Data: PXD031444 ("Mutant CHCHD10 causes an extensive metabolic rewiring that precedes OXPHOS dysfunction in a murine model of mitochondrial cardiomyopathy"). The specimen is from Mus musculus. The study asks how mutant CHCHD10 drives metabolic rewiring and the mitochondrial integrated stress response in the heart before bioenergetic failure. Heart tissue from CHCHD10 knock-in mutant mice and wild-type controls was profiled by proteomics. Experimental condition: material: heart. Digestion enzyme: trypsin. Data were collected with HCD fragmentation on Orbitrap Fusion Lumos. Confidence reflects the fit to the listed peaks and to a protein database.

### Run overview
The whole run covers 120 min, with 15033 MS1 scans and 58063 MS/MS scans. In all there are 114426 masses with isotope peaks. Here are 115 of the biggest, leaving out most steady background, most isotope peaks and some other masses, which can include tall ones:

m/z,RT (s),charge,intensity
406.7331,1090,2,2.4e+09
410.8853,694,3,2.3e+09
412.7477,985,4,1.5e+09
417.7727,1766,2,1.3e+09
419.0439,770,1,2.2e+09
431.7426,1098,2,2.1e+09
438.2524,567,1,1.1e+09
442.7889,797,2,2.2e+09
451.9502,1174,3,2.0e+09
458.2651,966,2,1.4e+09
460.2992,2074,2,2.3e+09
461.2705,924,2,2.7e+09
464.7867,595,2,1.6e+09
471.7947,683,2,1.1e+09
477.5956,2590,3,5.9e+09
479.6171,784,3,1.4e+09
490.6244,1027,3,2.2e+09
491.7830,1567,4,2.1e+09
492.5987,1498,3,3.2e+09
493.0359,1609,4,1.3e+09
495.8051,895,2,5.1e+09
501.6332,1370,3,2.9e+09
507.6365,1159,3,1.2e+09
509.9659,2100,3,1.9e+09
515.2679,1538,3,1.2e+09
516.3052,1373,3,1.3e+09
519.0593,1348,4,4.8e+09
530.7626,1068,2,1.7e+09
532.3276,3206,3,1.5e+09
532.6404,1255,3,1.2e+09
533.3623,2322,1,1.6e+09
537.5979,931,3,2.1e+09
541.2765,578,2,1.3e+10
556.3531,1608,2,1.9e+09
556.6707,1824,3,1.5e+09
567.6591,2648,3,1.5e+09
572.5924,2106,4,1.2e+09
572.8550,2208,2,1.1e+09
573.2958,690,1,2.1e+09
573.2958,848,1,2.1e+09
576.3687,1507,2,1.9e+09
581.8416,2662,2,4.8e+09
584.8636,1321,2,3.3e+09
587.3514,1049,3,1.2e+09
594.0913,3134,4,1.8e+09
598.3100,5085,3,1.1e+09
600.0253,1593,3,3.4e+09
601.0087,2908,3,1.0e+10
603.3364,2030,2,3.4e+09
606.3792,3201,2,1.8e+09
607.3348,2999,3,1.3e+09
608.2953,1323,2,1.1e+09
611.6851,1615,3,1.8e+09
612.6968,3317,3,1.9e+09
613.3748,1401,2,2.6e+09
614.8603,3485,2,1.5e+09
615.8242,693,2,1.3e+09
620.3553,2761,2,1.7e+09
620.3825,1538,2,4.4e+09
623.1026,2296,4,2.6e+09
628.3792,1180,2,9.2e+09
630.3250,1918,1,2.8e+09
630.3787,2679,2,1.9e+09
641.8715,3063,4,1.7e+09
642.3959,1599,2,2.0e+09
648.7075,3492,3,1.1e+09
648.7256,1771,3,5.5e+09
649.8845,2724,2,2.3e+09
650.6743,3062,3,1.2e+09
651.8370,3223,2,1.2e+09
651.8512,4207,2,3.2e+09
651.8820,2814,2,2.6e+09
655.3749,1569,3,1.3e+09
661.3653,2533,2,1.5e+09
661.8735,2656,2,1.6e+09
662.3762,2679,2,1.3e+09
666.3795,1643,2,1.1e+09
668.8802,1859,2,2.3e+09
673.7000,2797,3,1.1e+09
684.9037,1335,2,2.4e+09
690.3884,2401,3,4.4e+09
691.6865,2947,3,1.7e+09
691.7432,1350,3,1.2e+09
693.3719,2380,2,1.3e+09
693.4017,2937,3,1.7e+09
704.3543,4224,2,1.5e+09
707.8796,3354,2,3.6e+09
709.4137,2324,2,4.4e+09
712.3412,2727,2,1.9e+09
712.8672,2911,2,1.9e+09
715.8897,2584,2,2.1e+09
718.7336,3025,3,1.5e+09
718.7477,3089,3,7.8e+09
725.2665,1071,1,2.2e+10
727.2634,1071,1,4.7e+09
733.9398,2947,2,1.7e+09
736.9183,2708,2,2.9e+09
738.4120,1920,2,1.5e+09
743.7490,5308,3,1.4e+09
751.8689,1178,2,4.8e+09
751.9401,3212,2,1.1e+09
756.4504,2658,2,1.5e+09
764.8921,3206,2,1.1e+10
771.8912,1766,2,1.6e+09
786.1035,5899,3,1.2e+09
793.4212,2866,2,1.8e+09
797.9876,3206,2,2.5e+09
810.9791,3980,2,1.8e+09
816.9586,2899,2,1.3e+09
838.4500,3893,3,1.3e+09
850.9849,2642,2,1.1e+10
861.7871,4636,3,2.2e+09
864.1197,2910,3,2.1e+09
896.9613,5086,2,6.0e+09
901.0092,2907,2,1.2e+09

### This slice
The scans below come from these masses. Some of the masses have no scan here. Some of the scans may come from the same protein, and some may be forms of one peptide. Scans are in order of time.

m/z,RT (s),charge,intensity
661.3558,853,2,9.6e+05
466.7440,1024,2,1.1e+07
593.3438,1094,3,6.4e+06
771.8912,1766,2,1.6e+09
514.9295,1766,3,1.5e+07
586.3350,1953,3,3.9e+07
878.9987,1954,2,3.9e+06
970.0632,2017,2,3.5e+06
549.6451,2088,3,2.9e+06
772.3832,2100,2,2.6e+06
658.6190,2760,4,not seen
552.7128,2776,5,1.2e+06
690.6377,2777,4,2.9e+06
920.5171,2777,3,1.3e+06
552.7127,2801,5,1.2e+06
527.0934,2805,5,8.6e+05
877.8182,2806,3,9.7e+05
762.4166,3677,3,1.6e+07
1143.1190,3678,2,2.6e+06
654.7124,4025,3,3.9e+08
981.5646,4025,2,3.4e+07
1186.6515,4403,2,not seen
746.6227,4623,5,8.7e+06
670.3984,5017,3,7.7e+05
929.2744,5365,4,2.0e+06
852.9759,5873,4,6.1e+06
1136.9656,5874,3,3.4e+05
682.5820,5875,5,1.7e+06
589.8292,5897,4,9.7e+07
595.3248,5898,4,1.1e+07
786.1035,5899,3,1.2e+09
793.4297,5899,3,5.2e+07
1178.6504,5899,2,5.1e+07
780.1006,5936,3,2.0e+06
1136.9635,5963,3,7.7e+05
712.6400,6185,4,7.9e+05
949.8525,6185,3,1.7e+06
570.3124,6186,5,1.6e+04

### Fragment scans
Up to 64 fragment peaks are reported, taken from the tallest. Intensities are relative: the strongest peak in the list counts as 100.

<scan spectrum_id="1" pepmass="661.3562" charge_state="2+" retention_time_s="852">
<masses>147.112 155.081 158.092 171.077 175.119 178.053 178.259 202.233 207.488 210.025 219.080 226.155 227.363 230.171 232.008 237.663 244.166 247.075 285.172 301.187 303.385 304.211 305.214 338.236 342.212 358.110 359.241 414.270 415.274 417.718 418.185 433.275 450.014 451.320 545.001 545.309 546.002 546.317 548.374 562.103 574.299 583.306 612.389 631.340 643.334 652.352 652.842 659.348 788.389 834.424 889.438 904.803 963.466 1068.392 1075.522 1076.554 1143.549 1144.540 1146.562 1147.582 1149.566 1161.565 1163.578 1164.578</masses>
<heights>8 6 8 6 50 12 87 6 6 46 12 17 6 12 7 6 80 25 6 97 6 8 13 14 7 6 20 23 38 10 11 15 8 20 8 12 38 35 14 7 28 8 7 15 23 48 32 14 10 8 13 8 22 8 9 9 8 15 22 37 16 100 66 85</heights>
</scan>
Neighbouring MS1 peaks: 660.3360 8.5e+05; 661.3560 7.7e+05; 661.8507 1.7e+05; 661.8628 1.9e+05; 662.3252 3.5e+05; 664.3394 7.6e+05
First choice: (+304.21)-QTENGELAR
Certainty: 0.99
Protein: Myosin-6 (Myh6, Q02566)
Peak labels: {"175.119": "y1", "652.352": "precursor-H2O++", "1147.582": "b8", "652.842": "precursor-NH3++", "963.466": "b6", "359.241": "y3", "433.275": "b1", "659.348": "y6", "889.438": "y8", "305.214": "whole tag", "545.309": "y5", "788.389": "y7", "1076.554": "b7", "834.424": "b5", "158.092": "y1-NH3", "342.212": "y3-NH3"}

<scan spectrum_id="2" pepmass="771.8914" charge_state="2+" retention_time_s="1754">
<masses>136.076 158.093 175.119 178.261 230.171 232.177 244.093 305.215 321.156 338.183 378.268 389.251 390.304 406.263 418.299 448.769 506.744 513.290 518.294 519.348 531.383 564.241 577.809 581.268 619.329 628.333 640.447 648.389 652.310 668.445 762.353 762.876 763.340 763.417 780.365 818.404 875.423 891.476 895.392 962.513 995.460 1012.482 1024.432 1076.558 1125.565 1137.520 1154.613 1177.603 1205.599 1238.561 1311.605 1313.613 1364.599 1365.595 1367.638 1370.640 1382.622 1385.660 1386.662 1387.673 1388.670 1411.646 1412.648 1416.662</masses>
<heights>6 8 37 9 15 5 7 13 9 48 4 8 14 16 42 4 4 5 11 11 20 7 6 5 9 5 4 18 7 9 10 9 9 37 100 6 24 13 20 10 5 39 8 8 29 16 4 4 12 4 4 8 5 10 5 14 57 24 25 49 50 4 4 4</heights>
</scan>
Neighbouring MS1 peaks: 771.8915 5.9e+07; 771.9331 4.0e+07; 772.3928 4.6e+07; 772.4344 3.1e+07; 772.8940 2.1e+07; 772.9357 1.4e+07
First choice: (+304.21)-TLEDQANEYR
Certainty: 0.99
Protein: Myosin-6 (Myh6, Q02566)
Peak labels: {"780.365": "y6", "338.183": "y2", "175.119": "y1", "763.417": "b4", "895.392": "y7", "648.389": "b3", "406.263": "b1", "1137.520": "y9", "305.215": "whole tag", "891.476": "b5", "1205.599": "b8", "519.348": "b2", "962.513": "b6", "762.353": "y6-H2O", "321.156": "y2-NH3", "763.340": "y6-NH3", "158.093": "y1-NH3", "1076.558": "b7", "1024.432": "y8", "564.241": "y4-NH3", "244.093": "int(DQ)", "652.310": "y5", "136.076": "immonium Y", "581.268": "y4", "378.268": "a1", "1177.603": "a8"}
Probable co-eluting peptide: (+304.21)-LIHGGNEETLR (2+), giving y3 389.251, y4 518.294, b2 531.383, b3 668.445, y7 818.404, y8 875.423, y9 1012.482, y10 1125.565, b8 1154.613

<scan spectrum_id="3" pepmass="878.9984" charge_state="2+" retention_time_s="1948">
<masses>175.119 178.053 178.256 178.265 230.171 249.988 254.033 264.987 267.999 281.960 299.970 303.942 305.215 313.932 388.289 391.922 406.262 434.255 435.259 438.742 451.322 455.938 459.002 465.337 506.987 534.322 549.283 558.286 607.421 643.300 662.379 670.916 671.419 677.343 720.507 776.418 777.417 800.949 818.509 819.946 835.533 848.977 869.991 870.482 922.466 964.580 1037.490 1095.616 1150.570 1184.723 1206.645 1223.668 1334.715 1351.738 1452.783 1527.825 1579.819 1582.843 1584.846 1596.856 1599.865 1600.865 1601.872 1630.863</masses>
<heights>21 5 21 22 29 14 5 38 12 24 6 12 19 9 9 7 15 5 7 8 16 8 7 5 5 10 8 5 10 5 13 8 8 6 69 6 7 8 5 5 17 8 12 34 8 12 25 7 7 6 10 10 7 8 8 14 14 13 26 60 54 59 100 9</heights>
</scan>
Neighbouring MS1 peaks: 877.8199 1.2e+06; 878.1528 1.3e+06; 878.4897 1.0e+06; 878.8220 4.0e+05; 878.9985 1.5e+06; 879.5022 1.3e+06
First choice: (+304.21)-TQQMEDLK(+304.21)R
Certainty: 0.99
Protein: Myosin-6 (Myh6, Q02566)
Peak labels: {"720.507": "y3", "870.482": "precursor-NH3++", "1037.490": "b6", "175.119": "y1", "305.215": "whole tag", "835.533": "y4", "406.262": "b1", "662.379": "b3", "964.580": "y5", "869.991": "precursor-H2O++", "534.322": "b2", "1223.668": "y7", "607.421": "y2", "1206.645": "y7-NH3", "922.466": "b5", "1351.738": "y8", "1150.570": "b7", "1334.715": "y8-NH3", "1095.616": "y6", "818.509": "y4-NH3"}

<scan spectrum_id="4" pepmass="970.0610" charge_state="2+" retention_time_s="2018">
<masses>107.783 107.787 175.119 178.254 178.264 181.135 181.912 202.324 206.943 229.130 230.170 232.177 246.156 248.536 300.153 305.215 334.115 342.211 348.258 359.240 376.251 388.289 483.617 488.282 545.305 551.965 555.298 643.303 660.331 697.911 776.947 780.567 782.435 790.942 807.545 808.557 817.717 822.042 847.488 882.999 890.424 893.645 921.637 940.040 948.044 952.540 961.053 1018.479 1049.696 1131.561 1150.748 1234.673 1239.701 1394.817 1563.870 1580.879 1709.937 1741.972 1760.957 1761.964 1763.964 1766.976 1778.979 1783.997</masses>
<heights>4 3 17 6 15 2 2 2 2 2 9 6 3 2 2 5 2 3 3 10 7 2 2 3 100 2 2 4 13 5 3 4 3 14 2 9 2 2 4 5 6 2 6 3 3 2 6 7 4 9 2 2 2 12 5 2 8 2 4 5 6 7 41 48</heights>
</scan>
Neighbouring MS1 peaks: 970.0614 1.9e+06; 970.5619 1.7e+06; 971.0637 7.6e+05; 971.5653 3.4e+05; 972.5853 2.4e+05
Against scan 1, this peptide measures about 617.41 Da heavier. The peaks in common include scan 1's y1, y3 and y5. Shifted by that mass: scan 1's b6 to 1580.879 (b9 here).
First choice: (+304.21)-AK(+304.21)LQTEN(+0.98)GELAR
Certainty: 0.99
Protein: Myosin-6 (Myh6, Q02566)
Peak labels: {"545.305": "y5", "175.119": "y1", "790.942": "b9++", "660.331": "y6", "1394.817": "b7", "359.240": "y3", "808.557": "b2", "1131.561": "y10", "1018.479": "y9", "376.251": "b1", "890.424": "y8", "961.053": "precursor-H2O++", "921.637": "b3", "882.999": "b11++", "697.911": "b7++", "305.215": "whole tag", "1563.870": "y11", "847.488": "b10++", "1049.696": "b4", "643.303": "y6-NH3", "782.435": "y11++", "342.211": "y3-NH3", "348.258": "a1", "488.282": "y4", "246.156": "y2", "893.645": "a3", "229.130": "y2-NH3", "1580.879": "b9", "1150.748": "b5", "300.153": "int(GEL)"}

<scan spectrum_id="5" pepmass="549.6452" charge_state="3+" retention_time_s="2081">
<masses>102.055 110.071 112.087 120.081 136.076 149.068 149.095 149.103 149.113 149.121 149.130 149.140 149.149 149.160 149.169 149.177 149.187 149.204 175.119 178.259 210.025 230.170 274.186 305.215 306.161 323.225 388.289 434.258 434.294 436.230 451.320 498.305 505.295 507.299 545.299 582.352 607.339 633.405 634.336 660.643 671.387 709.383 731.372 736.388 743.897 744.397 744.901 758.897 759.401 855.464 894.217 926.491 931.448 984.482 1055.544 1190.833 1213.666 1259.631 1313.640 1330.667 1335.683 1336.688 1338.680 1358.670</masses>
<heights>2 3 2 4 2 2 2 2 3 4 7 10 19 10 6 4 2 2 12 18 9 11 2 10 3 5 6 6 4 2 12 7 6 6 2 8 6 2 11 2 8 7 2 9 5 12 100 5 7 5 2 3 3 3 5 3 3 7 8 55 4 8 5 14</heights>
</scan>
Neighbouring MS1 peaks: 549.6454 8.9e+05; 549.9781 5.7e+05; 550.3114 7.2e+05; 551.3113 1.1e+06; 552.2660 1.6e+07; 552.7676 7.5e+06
First choice: (+304.21)-EAEFQK(+304.21)MR
Certainty: 0.90
Protein: Myosin-6 (Myh6, Q02566) (or a close relative)
Peak labels: {"175.119": "y1", "634.336": "b3", "305.215": "whole tag", "671.387": "b6++", "607.339": "y7++", "505.295": "b2", "434.258": "b1", "507.299": "y5++", "120.081": "immonium F", "1213.666": "y7", "306.161": "y2", "102.055": "immonium E", "112.087": "immonium R-NH3"}

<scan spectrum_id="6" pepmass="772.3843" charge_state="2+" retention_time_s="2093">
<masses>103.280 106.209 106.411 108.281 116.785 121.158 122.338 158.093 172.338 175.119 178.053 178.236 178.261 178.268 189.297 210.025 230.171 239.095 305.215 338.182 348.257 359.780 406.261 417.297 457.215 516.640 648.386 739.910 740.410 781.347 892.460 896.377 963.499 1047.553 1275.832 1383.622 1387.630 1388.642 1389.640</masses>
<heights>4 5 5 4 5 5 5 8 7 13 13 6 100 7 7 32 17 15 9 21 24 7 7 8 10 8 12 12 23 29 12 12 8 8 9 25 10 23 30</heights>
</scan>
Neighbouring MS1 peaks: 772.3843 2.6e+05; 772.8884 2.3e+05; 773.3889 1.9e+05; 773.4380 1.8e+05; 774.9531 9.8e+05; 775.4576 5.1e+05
Against scan 2, this peptide measures about 0.99 Da heavier. The peaks in common include that scan's b1, b3, y1 and y2. Shifted by that mass: scan 2's b5 to 892.460, b6 to 963.499, y6 to 781.347, y7 to 896.377.
First choice: (+304.21)-TLEDQ(+0.98)ANEYR
Certainty: 0.98
Protein: Myosin-6 (Myh6, Q02566)
Peak labels: {"781.347": "y6", "338.182": "y2", "175.119": "y1", "892.460": "b5", "648.386": "b3", "896.377": "y7", "305.215": "whole tag", "158.093": "y1-NH3", "963.499": "b6", "406.261": "b1"}

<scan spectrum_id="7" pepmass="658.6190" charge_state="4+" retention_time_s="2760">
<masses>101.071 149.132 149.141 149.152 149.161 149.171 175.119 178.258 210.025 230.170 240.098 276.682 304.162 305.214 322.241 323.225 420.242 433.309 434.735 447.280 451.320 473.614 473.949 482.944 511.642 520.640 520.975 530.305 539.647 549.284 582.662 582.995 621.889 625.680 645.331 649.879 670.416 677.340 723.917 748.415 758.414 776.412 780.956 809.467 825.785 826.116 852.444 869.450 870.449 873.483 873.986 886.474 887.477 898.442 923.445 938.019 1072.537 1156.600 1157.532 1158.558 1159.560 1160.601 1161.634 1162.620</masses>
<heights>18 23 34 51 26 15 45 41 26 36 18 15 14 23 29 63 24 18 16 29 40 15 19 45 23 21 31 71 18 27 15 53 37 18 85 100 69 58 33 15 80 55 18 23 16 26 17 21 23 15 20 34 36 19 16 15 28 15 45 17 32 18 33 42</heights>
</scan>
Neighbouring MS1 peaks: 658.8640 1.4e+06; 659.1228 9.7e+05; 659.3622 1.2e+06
First choice: (+304.21)-K(+304.21)HADSVAELGEQIDNLQR
Certainty: 0.90
Protein: Myosin-6 (Myh6, Q02566) (or a close relative)
Peak labels: {"645.331": "y5", "758.414": "y6", "530.305": "y4", "482.944": "b8+++", "175.119": "y1", "887.477": "y7 isotope", "886.474": "y7", "723.917": "b8++", "520.975": "b9+++ isotope", "1072.537": "y9", "870.449": "y7-NH3 isotope", "305.214": "whole tag", "520.640": "b9+++", "869.450": "y7-NH3", "873.986": "b11++ isotope", "101.071": "immonium Q", "539.647": "b10+++", "434.735": "y7-H2O++", "582.662": "b11+++", "873.483": "b11++"}

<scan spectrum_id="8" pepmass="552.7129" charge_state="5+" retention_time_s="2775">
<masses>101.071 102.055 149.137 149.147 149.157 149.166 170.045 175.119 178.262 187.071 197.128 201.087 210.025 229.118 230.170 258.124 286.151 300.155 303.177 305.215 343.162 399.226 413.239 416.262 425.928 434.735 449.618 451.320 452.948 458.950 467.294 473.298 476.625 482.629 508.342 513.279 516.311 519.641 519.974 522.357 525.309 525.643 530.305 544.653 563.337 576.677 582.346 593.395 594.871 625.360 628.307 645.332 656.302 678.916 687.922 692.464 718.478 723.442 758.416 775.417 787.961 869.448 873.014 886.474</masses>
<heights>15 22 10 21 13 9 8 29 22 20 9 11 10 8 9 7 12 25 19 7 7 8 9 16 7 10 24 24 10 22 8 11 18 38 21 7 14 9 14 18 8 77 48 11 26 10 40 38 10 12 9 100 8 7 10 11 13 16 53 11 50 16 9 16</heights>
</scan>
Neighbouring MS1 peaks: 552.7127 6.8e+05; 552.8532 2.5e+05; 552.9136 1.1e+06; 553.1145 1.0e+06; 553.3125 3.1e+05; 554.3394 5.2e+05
Compared with scan 7, this peptide measures about 128.08 Da heavier. The peaks in common include scan 7's y1, y4, y5, y6 and y7. Moved by the same mass, divided by the ion's charge: that scan's b8++ to 787.961 (b9++ here), b8+++ to 525.643 (b9+++ here), b9+++ to 563.337 (b10+++ here), b10+++ to 582.346 (b11+++ here), b11+++ to 625.360 (b12+++ here).
First choice: K(+304.21)K(+304.21)HADSVAELGEQIDNLQR
Certainty: 0.65
Competing matches: (+304.21)-KK(+304.21)HADSVAELGEQIDNLQR [0.30]
The peaks do not settle the modification site.
Protein: Myosin-6 (Myh6, Q02566) (or a close relative)
Peak labels for the first candidate: {"645.332": "y5", "525.643": "b9+++", "758.416": "y6", "787.961": "b9++", "530.305": "y4", "582.346": "b11+++", "482.629": "b8+++", "175.119": "y1", "563.337": "b10+++", "300.155": "int(VAE)", "102.055": "immonium E", "458.950": "b7+++", "187.071": "int(AD)", "303.177": "y2", "723.442": "b8++", "416.262": "y3", "869.448": "y7-NH3", "886.474": "y7", "101.071": "immonium Q", "625.360": "b12+++", "286.151": "y2-NH3", "201.087": "int(AE)", "594.871": "b5++", "434.735": "y7-H2O++", "687.922": "b7++", "873.014": "b11++", "628.307": "y5-NH3", "413.239": "int(VAEL)", "229.118": "int(ID)", "425.928": "b6+++", "678.916": "b7-H2O++", "513.279": "y4-NH3", "305.215": "whole tag", "343.162": "int(IDN)"}

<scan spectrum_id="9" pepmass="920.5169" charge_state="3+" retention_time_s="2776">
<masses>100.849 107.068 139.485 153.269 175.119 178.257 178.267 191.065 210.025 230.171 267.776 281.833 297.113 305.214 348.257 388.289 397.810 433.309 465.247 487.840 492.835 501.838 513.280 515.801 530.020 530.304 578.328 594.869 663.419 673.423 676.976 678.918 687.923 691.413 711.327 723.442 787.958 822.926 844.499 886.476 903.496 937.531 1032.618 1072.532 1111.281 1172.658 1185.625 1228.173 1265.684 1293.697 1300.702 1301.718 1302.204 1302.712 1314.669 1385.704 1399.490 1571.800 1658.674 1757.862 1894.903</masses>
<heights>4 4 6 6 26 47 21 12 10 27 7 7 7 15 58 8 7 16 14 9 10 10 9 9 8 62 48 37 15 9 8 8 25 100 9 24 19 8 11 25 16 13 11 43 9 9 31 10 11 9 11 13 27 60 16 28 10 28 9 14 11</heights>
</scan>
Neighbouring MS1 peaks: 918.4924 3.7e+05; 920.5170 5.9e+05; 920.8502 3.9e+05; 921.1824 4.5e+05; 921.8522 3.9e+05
Relative to scan 7, this peptide measures about 128.08 Da heavier. The peaks in common include scan 7's y1, y4, y7 and y9. Shifted by that mass, divided by the ion's charge: that scan's b8++ to 787.958 (b9++ here), b11++ to 937.531 (b12++ here).
First choice: (+304.21)-KK(+304.21)HADSVAELGEQIDNLQR
Certainty: 0.98
Protein: Myosin-6 (Myh6, Q02566) (or a close relative)
Peak labels: {"530.304": "y4", "1072.532": "y9", "594.869": "b5++", "1185.625": "y10", "1385.704": "y12", "1571.800": "y14", "175.119": "y1", "687.923": "b7++", "886.476": "y7", "723.442": "b8++", "787.958": "b9++", "433.309": "b1", "1314.669": "y11", "305.214": "whole tag", "1757.862": "y16", "937.531": "b12++", "1894.903": "y17", "844.499": "b10++", "501.838": "b3++", "492.835": "b3-H2O++", "513.280": "y4-NH3", "1172.658": "b16++", "678.918": "b7-H2O++"}

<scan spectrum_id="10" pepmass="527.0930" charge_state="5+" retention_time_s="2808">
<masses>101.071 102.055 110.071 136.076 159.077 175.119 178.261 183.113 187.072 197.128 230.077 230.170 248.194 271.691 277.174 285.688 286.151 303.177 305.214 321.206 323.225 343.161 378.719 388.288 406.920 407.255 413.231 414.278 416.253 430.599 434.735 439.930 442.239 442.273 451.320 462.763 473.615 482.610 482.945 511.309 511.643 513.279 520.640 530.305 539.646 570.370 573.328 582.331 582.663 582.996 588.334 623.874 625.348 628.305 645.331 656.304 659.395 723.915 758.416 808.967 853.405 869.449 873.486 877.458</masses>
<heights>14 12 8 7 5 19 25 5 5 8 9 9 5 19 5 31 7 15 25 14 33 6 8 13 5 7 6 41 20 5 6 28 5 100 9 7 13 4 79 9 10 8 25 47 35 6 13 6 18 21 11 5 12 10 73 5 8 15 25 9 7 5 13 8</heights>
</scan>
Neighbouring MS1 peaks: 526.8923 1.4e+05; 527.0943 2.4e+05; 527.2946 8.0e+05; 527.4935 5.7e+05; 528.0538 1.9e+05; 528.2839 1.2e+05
Same neutral mass as scan 7, in a different charge state. The peaks in common include scan 7's b9+++, b10+++, b11++, b11+++, y1, y4, y5 and y6.
First choice: (+304.21)-K(+304.21)HADSVAELGEQIDNLQR
Certainty: 0.98
Protein: Myosin-6 (Myh6, Q02566) (or a close relative)
Peak labels: {"482.945": "b8+++", "645.331": "y5", "530.305": "y4", "539.646": "b10+++", "439.930": "b7+++", "758.416": "y6", "305.214": "whole tag", "520.640": "b9+++", "582.996": "b11+++ isotope", "175.119": "y1", "582.663": "b11+++", "723.915": "b8++", "303.177": "y2", "101.071": "immonium Q", "873.486": "b11++", "102.055": "immonium E", "625.348": "b12+++", "628.305": "y5-NH3", "230.077": "int(DN)", "808.967": "b10++", "513.279": "y4-NH3", "659.395": "b7++", "110.071": "immonium H", "286.151": "y2-NH3", "343.161": "int(IDN)", "434.735": "y7-H2O++", "187.072": "int(AD)", "869.449": "y7-NH3", "159.077": "int(AD-CO)", "623.874": "b6++"}

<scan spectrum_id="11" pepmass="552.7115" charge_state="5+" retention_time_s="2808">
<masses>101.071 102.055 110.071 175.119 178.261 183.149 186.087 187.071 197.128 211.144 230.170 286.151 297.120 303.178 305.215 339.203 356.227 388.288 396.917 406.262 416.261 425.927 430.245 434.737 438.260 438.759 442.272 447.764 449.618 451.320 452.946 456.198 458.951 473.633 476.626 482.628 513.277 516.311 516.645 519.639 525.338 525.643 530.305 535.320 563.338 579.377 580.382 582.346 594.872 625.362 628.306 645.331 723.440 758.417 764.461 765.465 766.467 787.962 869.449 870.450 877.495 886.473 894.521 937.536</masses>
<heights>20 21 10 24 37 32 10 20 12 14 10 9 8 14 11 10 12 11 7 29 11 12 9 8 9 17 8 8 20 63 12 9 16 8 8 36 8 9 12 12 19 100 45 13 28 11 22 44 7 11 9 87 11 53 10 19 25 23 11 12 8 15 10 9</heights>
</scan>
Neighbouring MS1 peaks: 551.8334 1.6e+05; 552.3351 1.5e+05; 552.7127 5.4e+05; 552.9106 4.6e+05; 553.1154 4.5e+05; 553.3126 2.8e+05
The same neutral mass as scan 9, in a different charge state. A modification may sit on another residue here, which would move the fragments between the two sites. The peaks in common include that scan's b5++, b8++, b9++, b12++, y1, y4 and y7.
First choice: K(+304.21)K(+304.21)HADSVAELGEQIDNLQR
Certainty: 0.65
Competing matches: (+304.21)-KK(+304.21)HADSVAELGEQIDNLQR [0.35]
The peaks do not settle the modification site.
Protein: Myosin-6 (Myh6, Q02566) (or a close relative)
Peak labels for the first candidate: {"525.643": "b9+++", "645.331": "y5", "758.417": "y6", "530.305": "y4", "582.346": "b11+++", "482.628": "b8+++", "563.338": "b10+++", "175.119": "y1", "787.962": "b9++", "102.055": "immonium E", "187.071": "int(AD)", "101.071": "immonium Q", "458.951": "b7+++", "886.473": "y7", "303.178": "y2", "425.927": "b6+++", "870.450": "y7-NH3 isotope", "305.215": "whole tag", "625.362": "b12+++", "416.261": "y3", "869.449": "y7-NH3", "723.440": "b8++", "110.071": "immonium H", "286.151": "y2-NH3", "628.306": "y5-NH3", "937.536": "b12++", "434.737": "y7-H2O++", "513.277": "y4-NH3", "594.872": "b5++", "396.917": "b5+++"}

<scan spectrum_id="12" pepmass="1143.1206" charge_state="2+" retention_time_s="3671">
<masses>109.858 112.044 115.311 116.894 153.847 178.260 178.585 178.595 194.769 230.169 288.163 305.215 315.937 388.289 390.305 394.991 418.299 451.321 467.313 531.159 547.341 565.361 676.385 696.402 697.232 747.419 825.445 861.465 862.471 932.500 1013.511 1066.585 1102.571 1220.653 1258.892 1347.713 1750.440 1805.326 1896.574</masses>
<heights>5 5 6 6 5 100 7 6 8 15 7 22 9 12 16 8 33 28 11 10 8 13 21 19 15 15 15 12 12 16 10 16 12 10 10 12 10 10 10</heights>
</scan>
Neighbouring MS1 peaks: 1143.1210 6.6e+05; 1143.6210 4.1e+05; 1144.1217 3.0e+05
First choice: (+304.21)-LEEAGGATSVQIEMNK(+304.21)
Certainty: 0.99
Protein: Myosin-6 (Myh6, Q02566) (or a close relative)
Peak labels: {"418.299": "b1", "451.321": "y1", "305.215": "whole tag", "676.385": "b3", "696.402": "y3", "1066.585": "y6", "932.500": "b7", "390.305": "a1", "825.445": "y4", "747.419": "b4", "565.361": "y2", "862.471": "b6 isotope", "1102.571": "b9-H2O", "861.465": "b6", "1347.713": "b11", "547.341": "b2"}

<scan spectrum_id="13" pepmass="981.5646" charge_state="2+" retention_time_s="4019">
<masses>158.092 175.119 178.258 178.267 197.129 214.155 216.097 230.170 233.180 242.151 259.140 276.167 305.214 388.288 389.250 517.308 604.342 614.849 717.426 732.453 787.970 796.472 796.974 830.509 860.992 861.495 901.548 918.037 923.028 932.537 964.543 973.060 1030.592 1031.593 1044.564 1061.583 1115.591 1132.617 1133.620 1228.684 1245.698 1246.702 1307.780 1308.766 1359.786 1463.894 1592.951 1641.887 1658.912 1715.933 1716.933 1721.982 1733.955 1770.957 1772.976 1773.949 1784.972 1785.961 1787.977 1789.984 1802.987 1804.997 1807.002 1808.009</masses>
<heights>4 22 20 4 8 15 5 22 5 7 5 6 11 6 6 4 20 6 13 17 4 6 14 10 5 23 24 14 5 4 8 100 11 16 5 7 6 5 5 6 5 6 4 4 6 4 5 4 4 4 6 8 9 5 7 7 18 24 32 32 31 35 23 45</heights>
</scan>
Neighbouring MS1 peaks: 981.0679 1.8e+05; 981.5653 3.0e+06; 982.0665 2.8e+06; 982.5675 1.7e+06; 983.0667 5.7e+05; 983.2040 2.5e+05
First choice: QLEEK(+304.21)EALISQLTR
Certainty: 0.99
Protein: Myosin-6 (Myh6, Q02566)
Peak labels: {"901.548": "y8", "175.119": "y1", "604.342": "y5", "214.155": "a2", "717.426": "y6", "1030.592": "y9", "305.214": "whole tag", "830.509": "y7", "242.151": "b2", "1061.583": "b6", "1115.591": "b7-NH3", "1246.702": "b8 isotope", "1228.684": "b8-NH3", "389.250": "y3", "796.472": "y11++", "276.167": "y2", "216.097": "int(SQ)", "860.992": "y12++", "259.140": "y2-NH3", "1133.620": "b7 isotope", "1245.698": "b8", "1132.617": "b7", "517.308": "y4", "158.092": "y1-NH3", "932.537": "b5"}

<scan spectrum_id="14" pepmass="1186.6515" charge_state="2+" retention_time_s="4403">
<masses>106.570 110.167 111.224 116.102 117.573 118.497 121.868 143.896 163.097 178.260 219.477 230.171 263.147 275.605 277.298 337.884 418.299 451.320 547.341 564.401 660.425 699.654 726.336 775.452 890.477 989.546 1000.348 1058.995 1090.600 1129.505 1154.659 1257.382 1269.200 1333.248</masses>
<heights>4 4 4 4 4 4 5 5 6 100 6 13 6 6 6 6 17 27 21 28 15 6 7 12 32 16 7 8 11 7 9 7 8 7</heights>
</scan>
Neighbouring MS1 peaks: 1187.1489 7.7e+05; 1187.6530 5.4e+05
First choice: (+304.21)-LELDDVTSNM(+15.99)EQIIK(+304.21)
Certainty: 0.99
Protein: Myosin-6 (Myh6, Q02566) (or a close relative)
Peak labels: {"890.477": "b5", "564.401": "y2", "451.320": "y1", "547.341": "b2", "418.299": "b1", "989.546": "b6", "660.425": "b3", "775.452": "b4", "1090.600": "b7"}

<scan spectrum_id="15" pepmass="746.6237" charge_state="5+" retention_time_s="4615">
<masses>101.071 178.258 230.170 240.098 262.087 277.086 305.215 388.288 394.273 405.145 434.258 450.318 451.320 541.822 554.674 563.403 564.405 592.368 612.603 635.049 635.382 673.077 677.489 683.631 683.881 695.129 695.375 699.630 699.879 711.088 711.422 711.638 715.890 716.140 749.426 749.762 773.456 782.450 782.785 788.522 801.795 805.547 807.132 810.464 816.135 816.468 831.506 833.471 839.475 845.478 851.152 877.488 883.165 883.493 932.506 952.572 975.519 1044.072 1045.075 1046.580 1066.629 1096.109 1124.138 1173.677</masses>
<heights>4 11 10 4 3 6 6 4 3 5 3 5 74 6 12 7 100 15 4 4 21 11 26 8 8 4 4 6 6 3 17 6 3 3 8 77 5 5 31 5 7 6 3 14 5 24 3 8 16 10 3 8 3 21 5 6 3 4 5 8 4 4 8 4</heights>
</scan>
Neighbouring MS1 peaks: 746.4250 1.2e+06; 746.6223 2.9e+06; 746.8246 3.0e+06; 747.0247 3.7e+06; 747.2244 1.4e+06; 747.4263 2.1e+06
First choice: (+304.21)-EK(+304.21)SEFK(+304.21)LELDDVTSNM(+15.99)EQIIK(+304.21)
Certainty: 0.99
Protein: Myosin-6 (Myh6, Q02566) (or a close relative)
Peak labels: {"564.405": "y2", "749.762": "b11+++", "451.320": "y1", "782.785": "b12+++", "677.489": "y3", "816.468": "b13+++", "635.382": "b8+++", "883.493": "b15+++", "711.422": "b10+++", "592.368": "b7+++", "554.674": "b6+++", "673.077": "b9+++", "845.478": "b14+++", "1124.138": "b11++", "805.547": "y4", "541.822": "b4++", "305.215": "whole tag", "277.086": "int(M(+15.99)E)", "952.572": "b8++", "788.522": "y4-NH3", "405.145": "int(M(+15.99)EQ)", "932.506": "b16+++", "1173.677": "b12++", "1066.629": "b10++", "101.071": "immonium Q", "975.519": "b17+++", "262.087": "int(NM(+15.99))", "434.258": "b1", "883.165": "y17+++", "831.506": "b6++"}

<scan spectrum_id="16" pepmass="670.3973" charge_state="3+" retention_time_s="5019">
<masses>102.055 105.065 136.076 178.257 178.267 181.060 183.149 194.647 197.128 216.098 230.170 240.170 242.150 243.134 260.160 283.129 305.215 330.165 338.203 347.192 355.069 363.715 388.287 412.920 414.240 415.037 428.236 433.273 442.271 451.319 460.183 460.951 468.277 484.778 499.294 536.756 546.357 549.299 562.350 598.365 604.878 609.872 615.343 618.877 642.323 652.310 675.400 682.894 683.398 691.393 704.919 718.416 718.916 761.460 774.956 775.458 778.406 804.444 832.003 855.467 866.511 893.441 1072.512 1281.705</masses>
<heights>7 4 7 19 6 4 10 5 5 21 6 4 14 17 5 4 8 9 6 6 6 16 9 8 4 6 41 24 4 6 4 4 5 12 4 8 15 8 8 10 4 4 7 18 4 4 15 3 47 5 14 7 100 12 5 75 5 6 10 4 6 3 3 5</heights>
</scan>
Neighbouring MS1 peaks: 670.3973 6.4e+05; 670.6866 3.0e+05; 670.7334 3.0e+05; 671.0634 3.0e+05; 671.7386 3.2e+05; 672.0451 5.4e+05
First choice: (+304.21)-QLEEK(+304.21)EALISQL
Certainty: 0.99
Protein: Myosin-6 (Myh6, Q02566)
Peak labels: {"718.916": "b7++", "775.458": "b8++", "683.398": "b6++", "433.273": "b1", "216.098": "int(SQ)", "618.877": "b5++", "243.134": "y2-NH3", "546.357": "b2", "675.400": "b3", "242.150": "y2-H2O", "832.003": "b9++", "330.165": "y3-NH3", "305.215": "whole tag", "562.350": "int(EK(+304.21))", "102.055": "immonium E", "866.511": "b10-H2O++", "347.192": "y3", "804.444": "b4", "260.160": "y2", "691.393": "int(EEK(+304.21))", "609.872": "b5-H2O++", "442.271": "y4-H2O"}

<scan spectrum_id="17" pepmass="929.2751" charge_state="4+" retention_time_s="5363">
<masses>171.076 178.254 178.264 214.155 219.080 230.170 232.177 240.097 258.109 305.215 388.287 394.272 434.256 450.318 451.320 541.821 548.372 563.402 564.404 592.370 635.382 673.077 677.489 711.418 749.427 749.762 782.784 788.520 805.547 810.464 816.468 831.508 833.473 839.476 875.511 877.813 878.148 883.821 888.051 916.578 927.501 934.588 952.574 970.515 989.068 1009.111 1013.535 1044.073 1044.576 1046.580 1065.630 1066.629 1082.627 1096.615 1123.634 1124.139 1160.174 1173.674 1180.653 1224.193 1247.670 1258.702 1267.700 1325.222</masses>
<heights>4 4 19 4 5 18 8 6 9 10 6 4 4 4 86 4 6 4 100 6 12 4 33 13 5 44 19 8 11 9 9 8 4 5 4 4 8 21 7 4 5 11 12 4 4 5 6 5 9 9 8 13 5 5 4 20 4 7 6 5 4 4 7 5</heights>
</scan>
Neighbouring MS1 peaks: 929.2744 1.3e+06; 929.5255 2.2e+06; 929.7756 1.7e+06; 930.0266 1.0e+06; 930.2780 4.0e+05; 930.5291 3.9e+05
Against scan 15, this peptide measures about 15.01 Da lighter. The peaks in common include scan 15's b11+++, b12++, b12+++, b13+++, y1, y2, y3 and y4. Moved by the same mass, divided by the ion's charge: scan 15's b16+++ to 927.501, y17+++ to 878.148.
First choice: (+304.21)-EK(+304.21)SEFK(+304.21)LELDDVTSN(+0.98)MEQIIK(+304.21)
Certainty: 0.95
Protein: Myosin-6 (Myh6, Q02566) (or a close relative)
Peak labels: {"564.404": "y2", "451.320": "y1", "749.762": "b11+++", "677.489": "y3", "883.821": "b15+++", "1124.139": "b11++", "782.784": "b12+++", "711.418": "b10+++", "1066.629": "b10++", "635.382": "b8+++", "952.574": "b8++", "805.547": "y4", "934.588": "y5", "305.215": "whole tag", "258.109": "int(EQ)", "816.468": "b13+++", "788.520": "y4-NH3", "1065.630": "y6", "878.148": "y17+++", "831.508": "b6++", "1173.674": "b12++", "888.051": "b7++", "1267.700": "y8", "1180.653": "y7", "240.097": "int(EQ-H2O)", "592.370": "b7+++", "1325.222": "b15++", "1224.193": "b13++", "927.501": "b16+++", "1009.111": "b9++", "1082.627": "b4", "673.077": "b9+++", "434.256": "b1", "1258.702": "b14-H2O++", "916.578": "y5-H2O", "541.821": "b4++"}

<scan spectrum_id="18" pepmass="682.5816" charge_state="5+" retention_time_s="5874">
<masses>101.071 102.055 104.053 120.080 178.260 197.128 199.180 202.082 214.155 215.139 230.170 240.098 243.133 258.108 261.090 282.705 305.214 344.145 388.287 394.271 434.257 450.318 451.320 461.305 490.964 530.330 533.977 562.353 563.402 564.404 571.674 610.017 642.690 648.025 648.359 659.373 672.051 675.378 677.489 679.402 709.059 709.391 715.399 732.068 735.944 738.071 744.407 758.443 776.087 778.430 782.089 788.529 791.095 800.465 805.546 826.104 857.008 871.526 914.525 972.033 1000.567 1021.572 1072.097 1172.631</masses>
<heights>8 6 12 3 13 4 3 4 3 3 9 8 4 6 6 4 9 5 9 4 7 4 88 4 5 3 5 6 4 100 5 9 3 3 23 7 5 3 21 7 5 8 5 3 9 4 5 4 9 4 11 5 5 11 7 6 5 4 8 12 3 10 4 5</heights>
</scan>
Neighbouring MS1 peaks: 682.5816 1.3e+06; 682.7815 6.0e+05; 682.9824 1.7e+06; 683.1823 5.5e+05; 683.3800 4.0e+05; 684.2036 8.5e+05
Compared with scan 17, this peptide measures about 305.20 Da lighter. The peaks in common include that scan's y1, y2, y3 and y4. Shifted by that mass, divided by the ion's charge: scan 17's b15++ to 1172.631, b15+++ to 782.089.
First choice: EK(+304.21)SEFK(+304.21)LELDDVTSNMEQIIK(+304.21)
Certainty: 0.99
Protein: Myosin-6 (Myh6, Q02566) (or a close relative)
Peak labels: {"564.404": "y2", "451.320": "y1", "648.359": "b11+++", "677.489": "y3", "972.033": "b11++", "104.053": "immonium M", "782.089": "b15+++", "800.465": "b8++", "1021.572": "b12++", "305.214": "whole tag", "610.017": "b10+++", "735.944": "b7++", "101.071": "immonium Q", "240.098": "int(EQ-H2O)", "914.525": "b10++", "679.402": "b6++", "805.546": "y4", "261.090": "int(ME)", "102.055": "a1", "562.353": "b2", "258.108": "int(EQ)", "857.008": "b9++", "490.964": "b7+++", "1172.631": "b15++", "344.145": "int(LDD)", "571.674": "b9+++", "533.977": "b8+++", "202.082": "int(SN)", "778.430": "b4", "1072.097": "b13++", "282.705": "y2++", "243.133": "int(LE)", "120.080": "immonium F", "215.139": "int(LE-CO)", "675.378": "y9-H2O++"}

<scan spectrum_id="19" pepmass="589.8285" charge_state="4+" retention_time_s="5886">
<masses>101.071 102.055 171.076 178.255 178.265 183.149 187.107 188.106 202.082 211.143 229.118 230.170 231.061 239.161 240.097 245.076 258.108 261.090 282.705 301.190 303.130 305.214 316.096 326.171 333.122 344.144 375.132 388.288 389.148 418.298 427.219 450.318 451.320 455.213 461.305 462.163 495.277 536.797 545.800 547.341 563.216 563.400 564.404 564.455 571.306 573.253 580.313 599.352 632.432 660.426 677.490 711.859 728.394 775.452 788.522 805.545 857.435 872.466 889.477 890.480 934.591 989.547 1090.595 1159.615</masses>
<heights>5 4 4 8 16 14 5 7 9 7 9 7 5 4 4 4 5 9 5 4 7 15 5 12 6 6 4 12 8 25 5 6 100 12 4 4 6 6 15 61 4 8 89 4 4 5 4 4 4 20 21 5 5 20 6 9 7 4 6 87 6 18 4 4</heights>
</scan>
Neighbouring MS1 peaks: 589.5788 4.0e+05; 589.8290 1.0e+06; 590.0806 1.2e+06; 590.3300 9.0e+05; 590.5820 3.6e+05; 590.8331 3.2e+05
Against scan 14, this peptide measures about 16.00 Da lighter. The peaks in common include that scan's b2, b3, b4, b5, b6, b7, y1 and y2.
First choice: (+304.21)-LELDDVTSNMEQIIK(+304.21)
Certainty: 0.99
Protein: Myosin-6 (Myh6, Q02566) (or a close relative)
Peak labels: {"451.320": "y1", "564.404": "y2", "890.480": "b5", "547.341": "b2", "418.298": "b1", "677.490": "y3", "775.452": "b4", "660.426": "b3", "989.547": "b6", "305.214": "whole tag", "805.545": "y4", "261.090": "int(ME)", "229.118": "int(LD)", "202.082": "int(SN)", "389.148": "int(MEQ)", "303.130": "int(TSN)", "333.122": "int(SNM)", "344.144": "int(LDD)", "788.522": "y4-NH3", "934.591": "y5", "231.061": "int(DD)", "258.108": "int(EQ)", "101.071": "immonium Q", "282.705": "y2++", "375.132": "int(NME)", "872.466": "b5-H2O", "1159.615": "b8-H2O", "240.097": "int(EQ-H2O)", "102.055": "immonium E", "1090.595": "b7", "462.163": "int(SNME)", "632.432": "a3"}

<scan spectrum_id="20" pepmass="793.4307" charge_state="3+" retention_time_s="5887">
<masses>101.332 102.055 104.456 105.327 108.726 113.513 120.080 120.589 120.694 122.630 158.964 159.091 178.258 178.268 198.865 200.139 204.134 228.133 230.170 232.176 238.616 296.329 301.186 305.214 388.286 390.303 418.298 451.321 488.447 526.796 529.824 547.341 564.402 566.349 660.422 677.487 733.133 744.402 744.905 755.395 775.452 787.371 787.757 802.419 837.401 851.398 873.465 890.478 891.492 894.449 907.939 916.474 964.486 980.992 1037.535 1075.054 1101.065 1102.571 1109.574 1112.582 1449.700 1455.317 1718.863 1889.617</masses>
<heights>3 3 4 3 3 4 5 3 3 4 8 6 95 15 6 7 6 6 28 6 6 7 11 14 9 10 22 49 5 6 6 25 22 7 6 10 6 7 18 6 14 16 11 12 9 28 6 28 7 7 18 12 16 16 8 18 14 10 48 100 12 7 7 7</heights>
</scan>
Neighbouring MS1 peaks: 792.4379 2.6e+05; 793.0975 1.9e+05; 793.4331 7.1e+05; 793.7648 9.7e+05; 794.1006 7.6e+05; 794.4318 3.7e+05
Relative to scan 19, the neutral mass is about 21.99 Da heavier. Recurring here: scan 19's b1, b2, b3, b4, b5, y1, y2 and y3.
First choice: (+304.21)-LELDDVTSNMEQIIK(+304.21) and a sodium ion in place of a proton (+21.982 Da), position not fixed by the fragments
Certainty: 0.90
Protein: Myosin-6 (Myh6, Q02566) (or a close relative)
Peak labels: {"451.321": "y1", "890.478": "b5", "547.341": "b2", "418.298": "b1", "564.402": "y2", "744.905": "y10++", "980.992": "y14++", "775.452": "b4", "305.214": "whole tag", "802.419": "y11++", "916.474": "y13++", "787.757": "precursor-NH3+++", "390.303": "a1", "677.487": "y3", "1718.863": "y12", "660.422": "b3", "102.055": "immonium E"}

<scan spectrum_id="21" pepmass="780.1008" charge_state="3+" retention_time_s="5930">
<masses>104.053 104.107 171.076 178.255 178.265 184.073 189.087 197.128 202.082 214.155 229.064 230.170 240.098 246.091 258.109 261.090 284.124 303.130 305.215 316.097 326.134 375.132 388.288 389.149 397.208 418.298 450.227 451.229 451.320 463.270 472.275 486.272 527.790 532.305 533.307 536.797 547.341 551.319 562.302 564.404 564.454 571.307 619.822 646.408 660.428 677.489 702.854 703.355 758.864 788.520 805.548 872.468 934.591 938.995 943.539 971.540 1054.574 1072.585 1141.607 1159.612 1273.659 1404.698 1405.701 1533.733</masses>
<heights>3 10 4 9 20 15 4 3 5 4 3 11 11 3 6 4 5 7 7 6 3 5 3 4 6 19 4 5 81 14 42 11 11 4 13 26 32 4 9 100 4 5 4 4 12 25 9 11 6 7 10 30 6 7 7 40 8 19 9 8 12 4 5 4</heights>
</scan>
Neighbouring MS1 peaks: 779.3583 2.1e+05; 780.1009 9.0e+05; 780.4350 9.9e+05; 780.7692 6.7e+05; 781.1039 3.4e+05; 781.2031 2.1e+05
First choice: (+304.21)-LELD(-18.01)DVTSNMEQIIK(+304.21)
Certainty: 0.45
Competing matches: (+304.21)-LELDD(-18.01)VTSNMEQIIK(+304.21) [0.45]
The peaks do not settle the modification site.
Protein: Myosin-6 (Myh6, Q02566) (or a close relative)
Peak labels for the first candidate: {"564.404": "y2", "451.320": "y1", "971.540": "b6", "547.341": "b2", "872.468": "b5", "677.489": "y3", "418.298": "b1", "1072.585": "b7", "184.073": "int(SN-H2O)", "1273.659": "b9", "660.428": "b3", "240.098": "int(EQ-H2O)", "805.548": "y4", "1141.607": "b8-H2O", "1054.574": "b7-H2O", "1159.612": "b8", "943.539": "a6", "788.520": "y4-NH3", "305.215": "whole tag", "303.130": "int(TSN)", "934.591": "y5", "258.109": "int(EQ)", "202.082": "int(SN)", "375.132": "int(NME)", "1405.701": "b10 isotope", "171.076": "int(TS-H2O)", "1533.733": "b11", "189.087": "int(TS)", "261.090": "int(ME)", "389.149": "int(MEQ)", "1404.698": "b10", "326.134": "int(LD(-18.01)D)", "246.091": "int(NM)", "104.053": "immonium M"}

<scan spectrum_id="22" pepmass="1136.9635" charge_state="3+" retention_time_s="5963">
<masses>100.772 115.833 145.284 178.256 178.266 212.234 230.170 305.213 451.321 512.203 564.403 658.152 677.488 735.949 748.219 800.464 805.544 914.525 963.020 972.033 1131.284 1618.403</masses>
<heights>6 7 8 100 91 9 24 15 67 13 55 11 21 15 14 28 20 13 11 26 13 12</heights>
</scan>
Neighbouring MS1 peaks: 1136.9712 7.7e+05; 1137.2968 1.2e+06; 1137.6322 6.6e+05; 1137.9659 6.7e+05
The same neutral mass as scan 18, at another charge. Shared peaks include scan 18's b7++, b8++, b10++, b11++, y1, y2, y3 and y4.
First choice: EK(+304.21)SEFK(+304.21)LELDDVTSNMEQIIK(+304.21)
Certainty: 0.90
Protein: Myosin-6 (Myh6, Q02566) (or a close relative)
Peak labels: {"451.321": "y1", "564.403": "y2", "800.464": "b8++", "972.033": "b11++", "677.488": "y3", "805.544": "y4", "735.949": "b7++", "305.213": "whole tag", "914.525": "b10++", "1131.284": "precursor-NH3+++", "963.020": "b11-H2O++"}

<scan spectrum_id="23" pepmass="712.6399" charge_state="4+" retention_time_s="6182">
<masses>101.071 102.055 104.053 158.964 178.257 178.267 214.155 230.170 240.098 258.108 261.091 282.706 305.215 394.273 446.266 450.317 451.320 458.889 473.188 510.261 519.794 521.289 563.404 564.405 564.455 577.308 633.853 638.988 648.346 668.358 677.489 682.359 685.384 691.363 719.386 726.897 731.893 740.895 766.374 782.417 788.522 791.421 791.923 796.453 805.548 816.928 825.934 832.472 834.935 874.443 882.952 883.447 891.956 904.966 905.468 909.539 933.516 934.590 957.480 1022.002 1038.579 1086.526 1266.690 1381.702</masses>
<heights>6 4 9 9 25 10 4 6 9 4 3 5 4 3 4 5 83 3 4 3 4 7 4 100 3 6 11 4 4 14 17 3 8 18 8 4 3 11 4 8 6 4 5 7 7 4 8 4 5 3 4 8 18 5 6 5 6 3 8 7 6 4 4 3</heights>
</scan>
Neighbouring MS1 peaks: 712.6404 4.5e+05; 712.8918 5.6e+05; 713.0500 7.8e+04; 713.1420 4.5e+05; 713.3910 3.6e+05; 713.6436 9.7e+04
Relative to scan 19, the neutral mass is about 491.25 Da heavier. Recurring here: that scan's y1, y2, y2++, y3, y4 and y5. Shifted by that mass: that scan's b1 to 909.539 (b5 here), b2 to 1038.579 (b6 here), b4 to 1266.690 (b8 here).
First choice: SEFK(+304.21)LELDDVTSNMEQIIK(+304.21)
Certainty: 0.99
Protein: Myosin-6 (Myh6, Q02566) (or a close relative)
Peak labels: {"564.405": "y2", "451.320": "y1", "691.363": "b9++", "891.956": "b13++", "677.489": "y3", "740.895": "b10++", "633.853": "b8++", "240.098": "int(EQ-H2O)", "104.053": "immonium M", "883.447": "b13-NH3++", "825.934": "b12-H2O++", "782.417": "b11-H2O++", "957.480": "b14++", "805.548": "y4", "796.453": "b4", "1022.002": "b15++", "1038.579": "b6", "788.522": "y4-NH3", "101.071": "immonium Q", "834.935": "b12++", "791.923": "b11++ isotope", "282.706": "y2++", "909.539": "b5", "102.055": "immonium E", "305.215": "whole tag", "791.421": "b11++", "258.108": "int(EQ)", "519.794": "b6++", "473.188": "int(ELDD)", "446.266": "b5-H2O++", "882.952": "b13-H2O++", "1266.690": "b8", "731.893": "b10-H2O++", "682.359": "b9-H2O++", "261.091": "int(ME)", "934.590": "y5"}

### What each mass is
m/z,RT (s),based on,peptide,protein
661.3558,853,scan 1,(+304.21)-QTENGELAR,Myh6
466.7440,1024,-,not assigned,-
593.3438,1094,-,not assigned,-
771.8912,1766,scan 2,(+304.21)-TLEDQANEYR,Myh6
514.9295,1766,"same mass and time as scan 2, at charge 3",(+304.21)-TLEDQANEYR,Myh6
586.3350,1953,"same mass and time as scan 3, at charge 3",(+304.21)-TQQMEDLK(+304.21)R,Myh6
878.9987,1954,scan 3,(+304.21)-TQQMEDLK(+304.21)R,Myh6
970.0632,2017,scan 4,(+304.21)-AK(+304.21)LQTEN(+0.98)GELAR,Myh6
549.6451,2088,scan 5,(+304.21)-EAEFQK(+304.21)MR,Myh6 (or a close relative)
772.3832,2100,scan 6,(+304.21)-TLEDQ(+0.98)ANEYR,Myh6
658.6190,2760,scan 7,(+304.21)-K(+304.21)HADSVAELGEQIDNLQR,Myh6 (or a close relative)
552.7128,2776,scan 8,K(+304.21)K(+304.21)HADSVAELGEQIDNLQR (site uncertain),Myh6 (or a close relative)
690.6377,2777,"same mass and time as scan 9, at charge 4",(+304.21)-KK(+304.21)HADSVAELGEQIDNLQR,Myh6 (or a close relative)
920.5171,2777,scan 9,(+304.21)-KK(+304.21)HADSVAELGEQIDNLQR,Myh6 (or a close relative)
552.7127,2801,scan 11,K(+304.21)K(+304.21)HADSVAELGEQIDNLQR (site uncertain),Myh6 (or a close relative)
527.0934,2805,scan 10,(+304.21)-K(+304.21)HADSVAELGEQIDNLQR,Myh6 (or a close relative)
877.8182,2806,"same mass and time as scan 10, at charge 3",(+304.21)-K(+304.21)HADSVAELGEQIDNLQR,Myh6 (or a close relative)
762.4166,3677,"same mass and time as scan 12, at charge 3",(+304.21)-LEEAGGATSVQIEMNK(+304.21),Myh6 (or a close relative)
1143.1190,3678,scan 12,(+304.21)-LEEAGGATSVQIEMNK(+304.21),Myh6 (or a close relative)
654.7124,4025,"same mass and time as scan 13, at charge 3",QLEEK(+304.21)EALISQLTR,Myh6
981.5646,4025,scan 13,QLEEK(+304.21)EALISQLTR,Myh6
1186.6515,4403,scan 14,(+304.21)-LELDDVTSNM(+15.99)EQIIK(+304.21),Myh6 (or a close relative)
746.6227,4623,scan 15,(+304.21)-EK(+304.21)SEFK(+304.21)LELDDVTSNM(+15.99)EQIIK(+304.21),Myh6 (or a close relative)
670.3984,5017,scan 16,(+304.21)-QLEEK(+304.21)EALISQL,Myh6
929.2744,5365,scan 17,(+304.21)-EK(+304.21)SEFK(+304.21)LELDDVTSN(+0.98)MEQIIK(+304.21),Myh6 (or a close relative)
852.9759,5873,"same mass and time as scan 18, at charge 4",EK(+304.21)SEFK(+304.21)LELDDVTSNMEQIIK(+304.21),Myh6 (or a close relative)
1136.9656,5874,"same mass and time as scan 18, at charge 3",EK(+304.21)SEFK(+304.21)LELDDVTSNMEQIIK(+304.21),Myh6 (or a close relative)
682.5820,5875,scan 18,EK(+304.21)SEFK(+304.21)LELDDVTSNMEQIIK(+304.21),Myh6 (or a close relative)
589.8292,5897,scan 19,(+304.21)-LELDDVTSNMEQIIK(+304.21),Myh6 (or a close relative)
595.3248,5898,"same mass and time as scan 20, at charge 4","(+304.21)-LELDDVTSNMEQIIK(+304.21) plus a sodium ion in place of a proton (+21.982 Da), site not determined",Myh6 (or a close relative)
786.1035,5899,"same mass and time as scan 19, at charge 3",(+304.21)-LELDDVTSNMEQIIK(+304.21),Myh6 (or a close relative)
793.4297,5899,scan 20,"(+304.21)-LELDDVTSNMEQIIK(+304.21), carrying a sodium ion in place of a proton (+21.982 Da) at an undetermined site",Myh6 (or a close relative)
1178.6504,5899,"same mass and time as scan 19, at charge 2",(+304.21)-LELDDVTSNMEQIIK(+304.21),Myh6 (or a close relative)
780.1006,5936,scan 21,(+304.21)-LELD(-18.01)DVTSNMEQIIK(+304.21) (site uncertain),Myh6 (or a close relative)
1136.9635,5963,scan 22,EK(+304.21)SEFK(+304.21)LELDDVTSNMEQIIK(+304.21),Myh6 (or a close relative)
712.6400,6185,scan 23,SEFK(+304.21)LELDDVTSNMEQIIK(+304.21),Myh6 (or a close relative)
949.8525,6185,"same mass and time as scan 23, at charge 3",SEFK(+304.21)LELDDVTSNMEQIIK(+304.21),Myh6 (or a close relative)
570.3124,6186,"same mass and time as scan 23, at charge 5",SEFK(+304.21)LELDDVTSNMEQIIK(+304.21),Myh6 (or a close relative)

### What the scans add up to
- Scans 1, 2, 3, 4, 5, 6, 7, 8, 9, 10, 11, 12, 13, 14, 15, 16, 17, 18, 19, 20, 21, 22 and 23: 13 peptides of Myosin-6 (Myh6, Q02566). These scans cover residues 1152-1167, 1170-1177, 1196-1214, 1222-1242, 1253-1262, 1280-1305 and 1311-1319 of its 1938 residues. 7 of the peptides could also come from a close relative.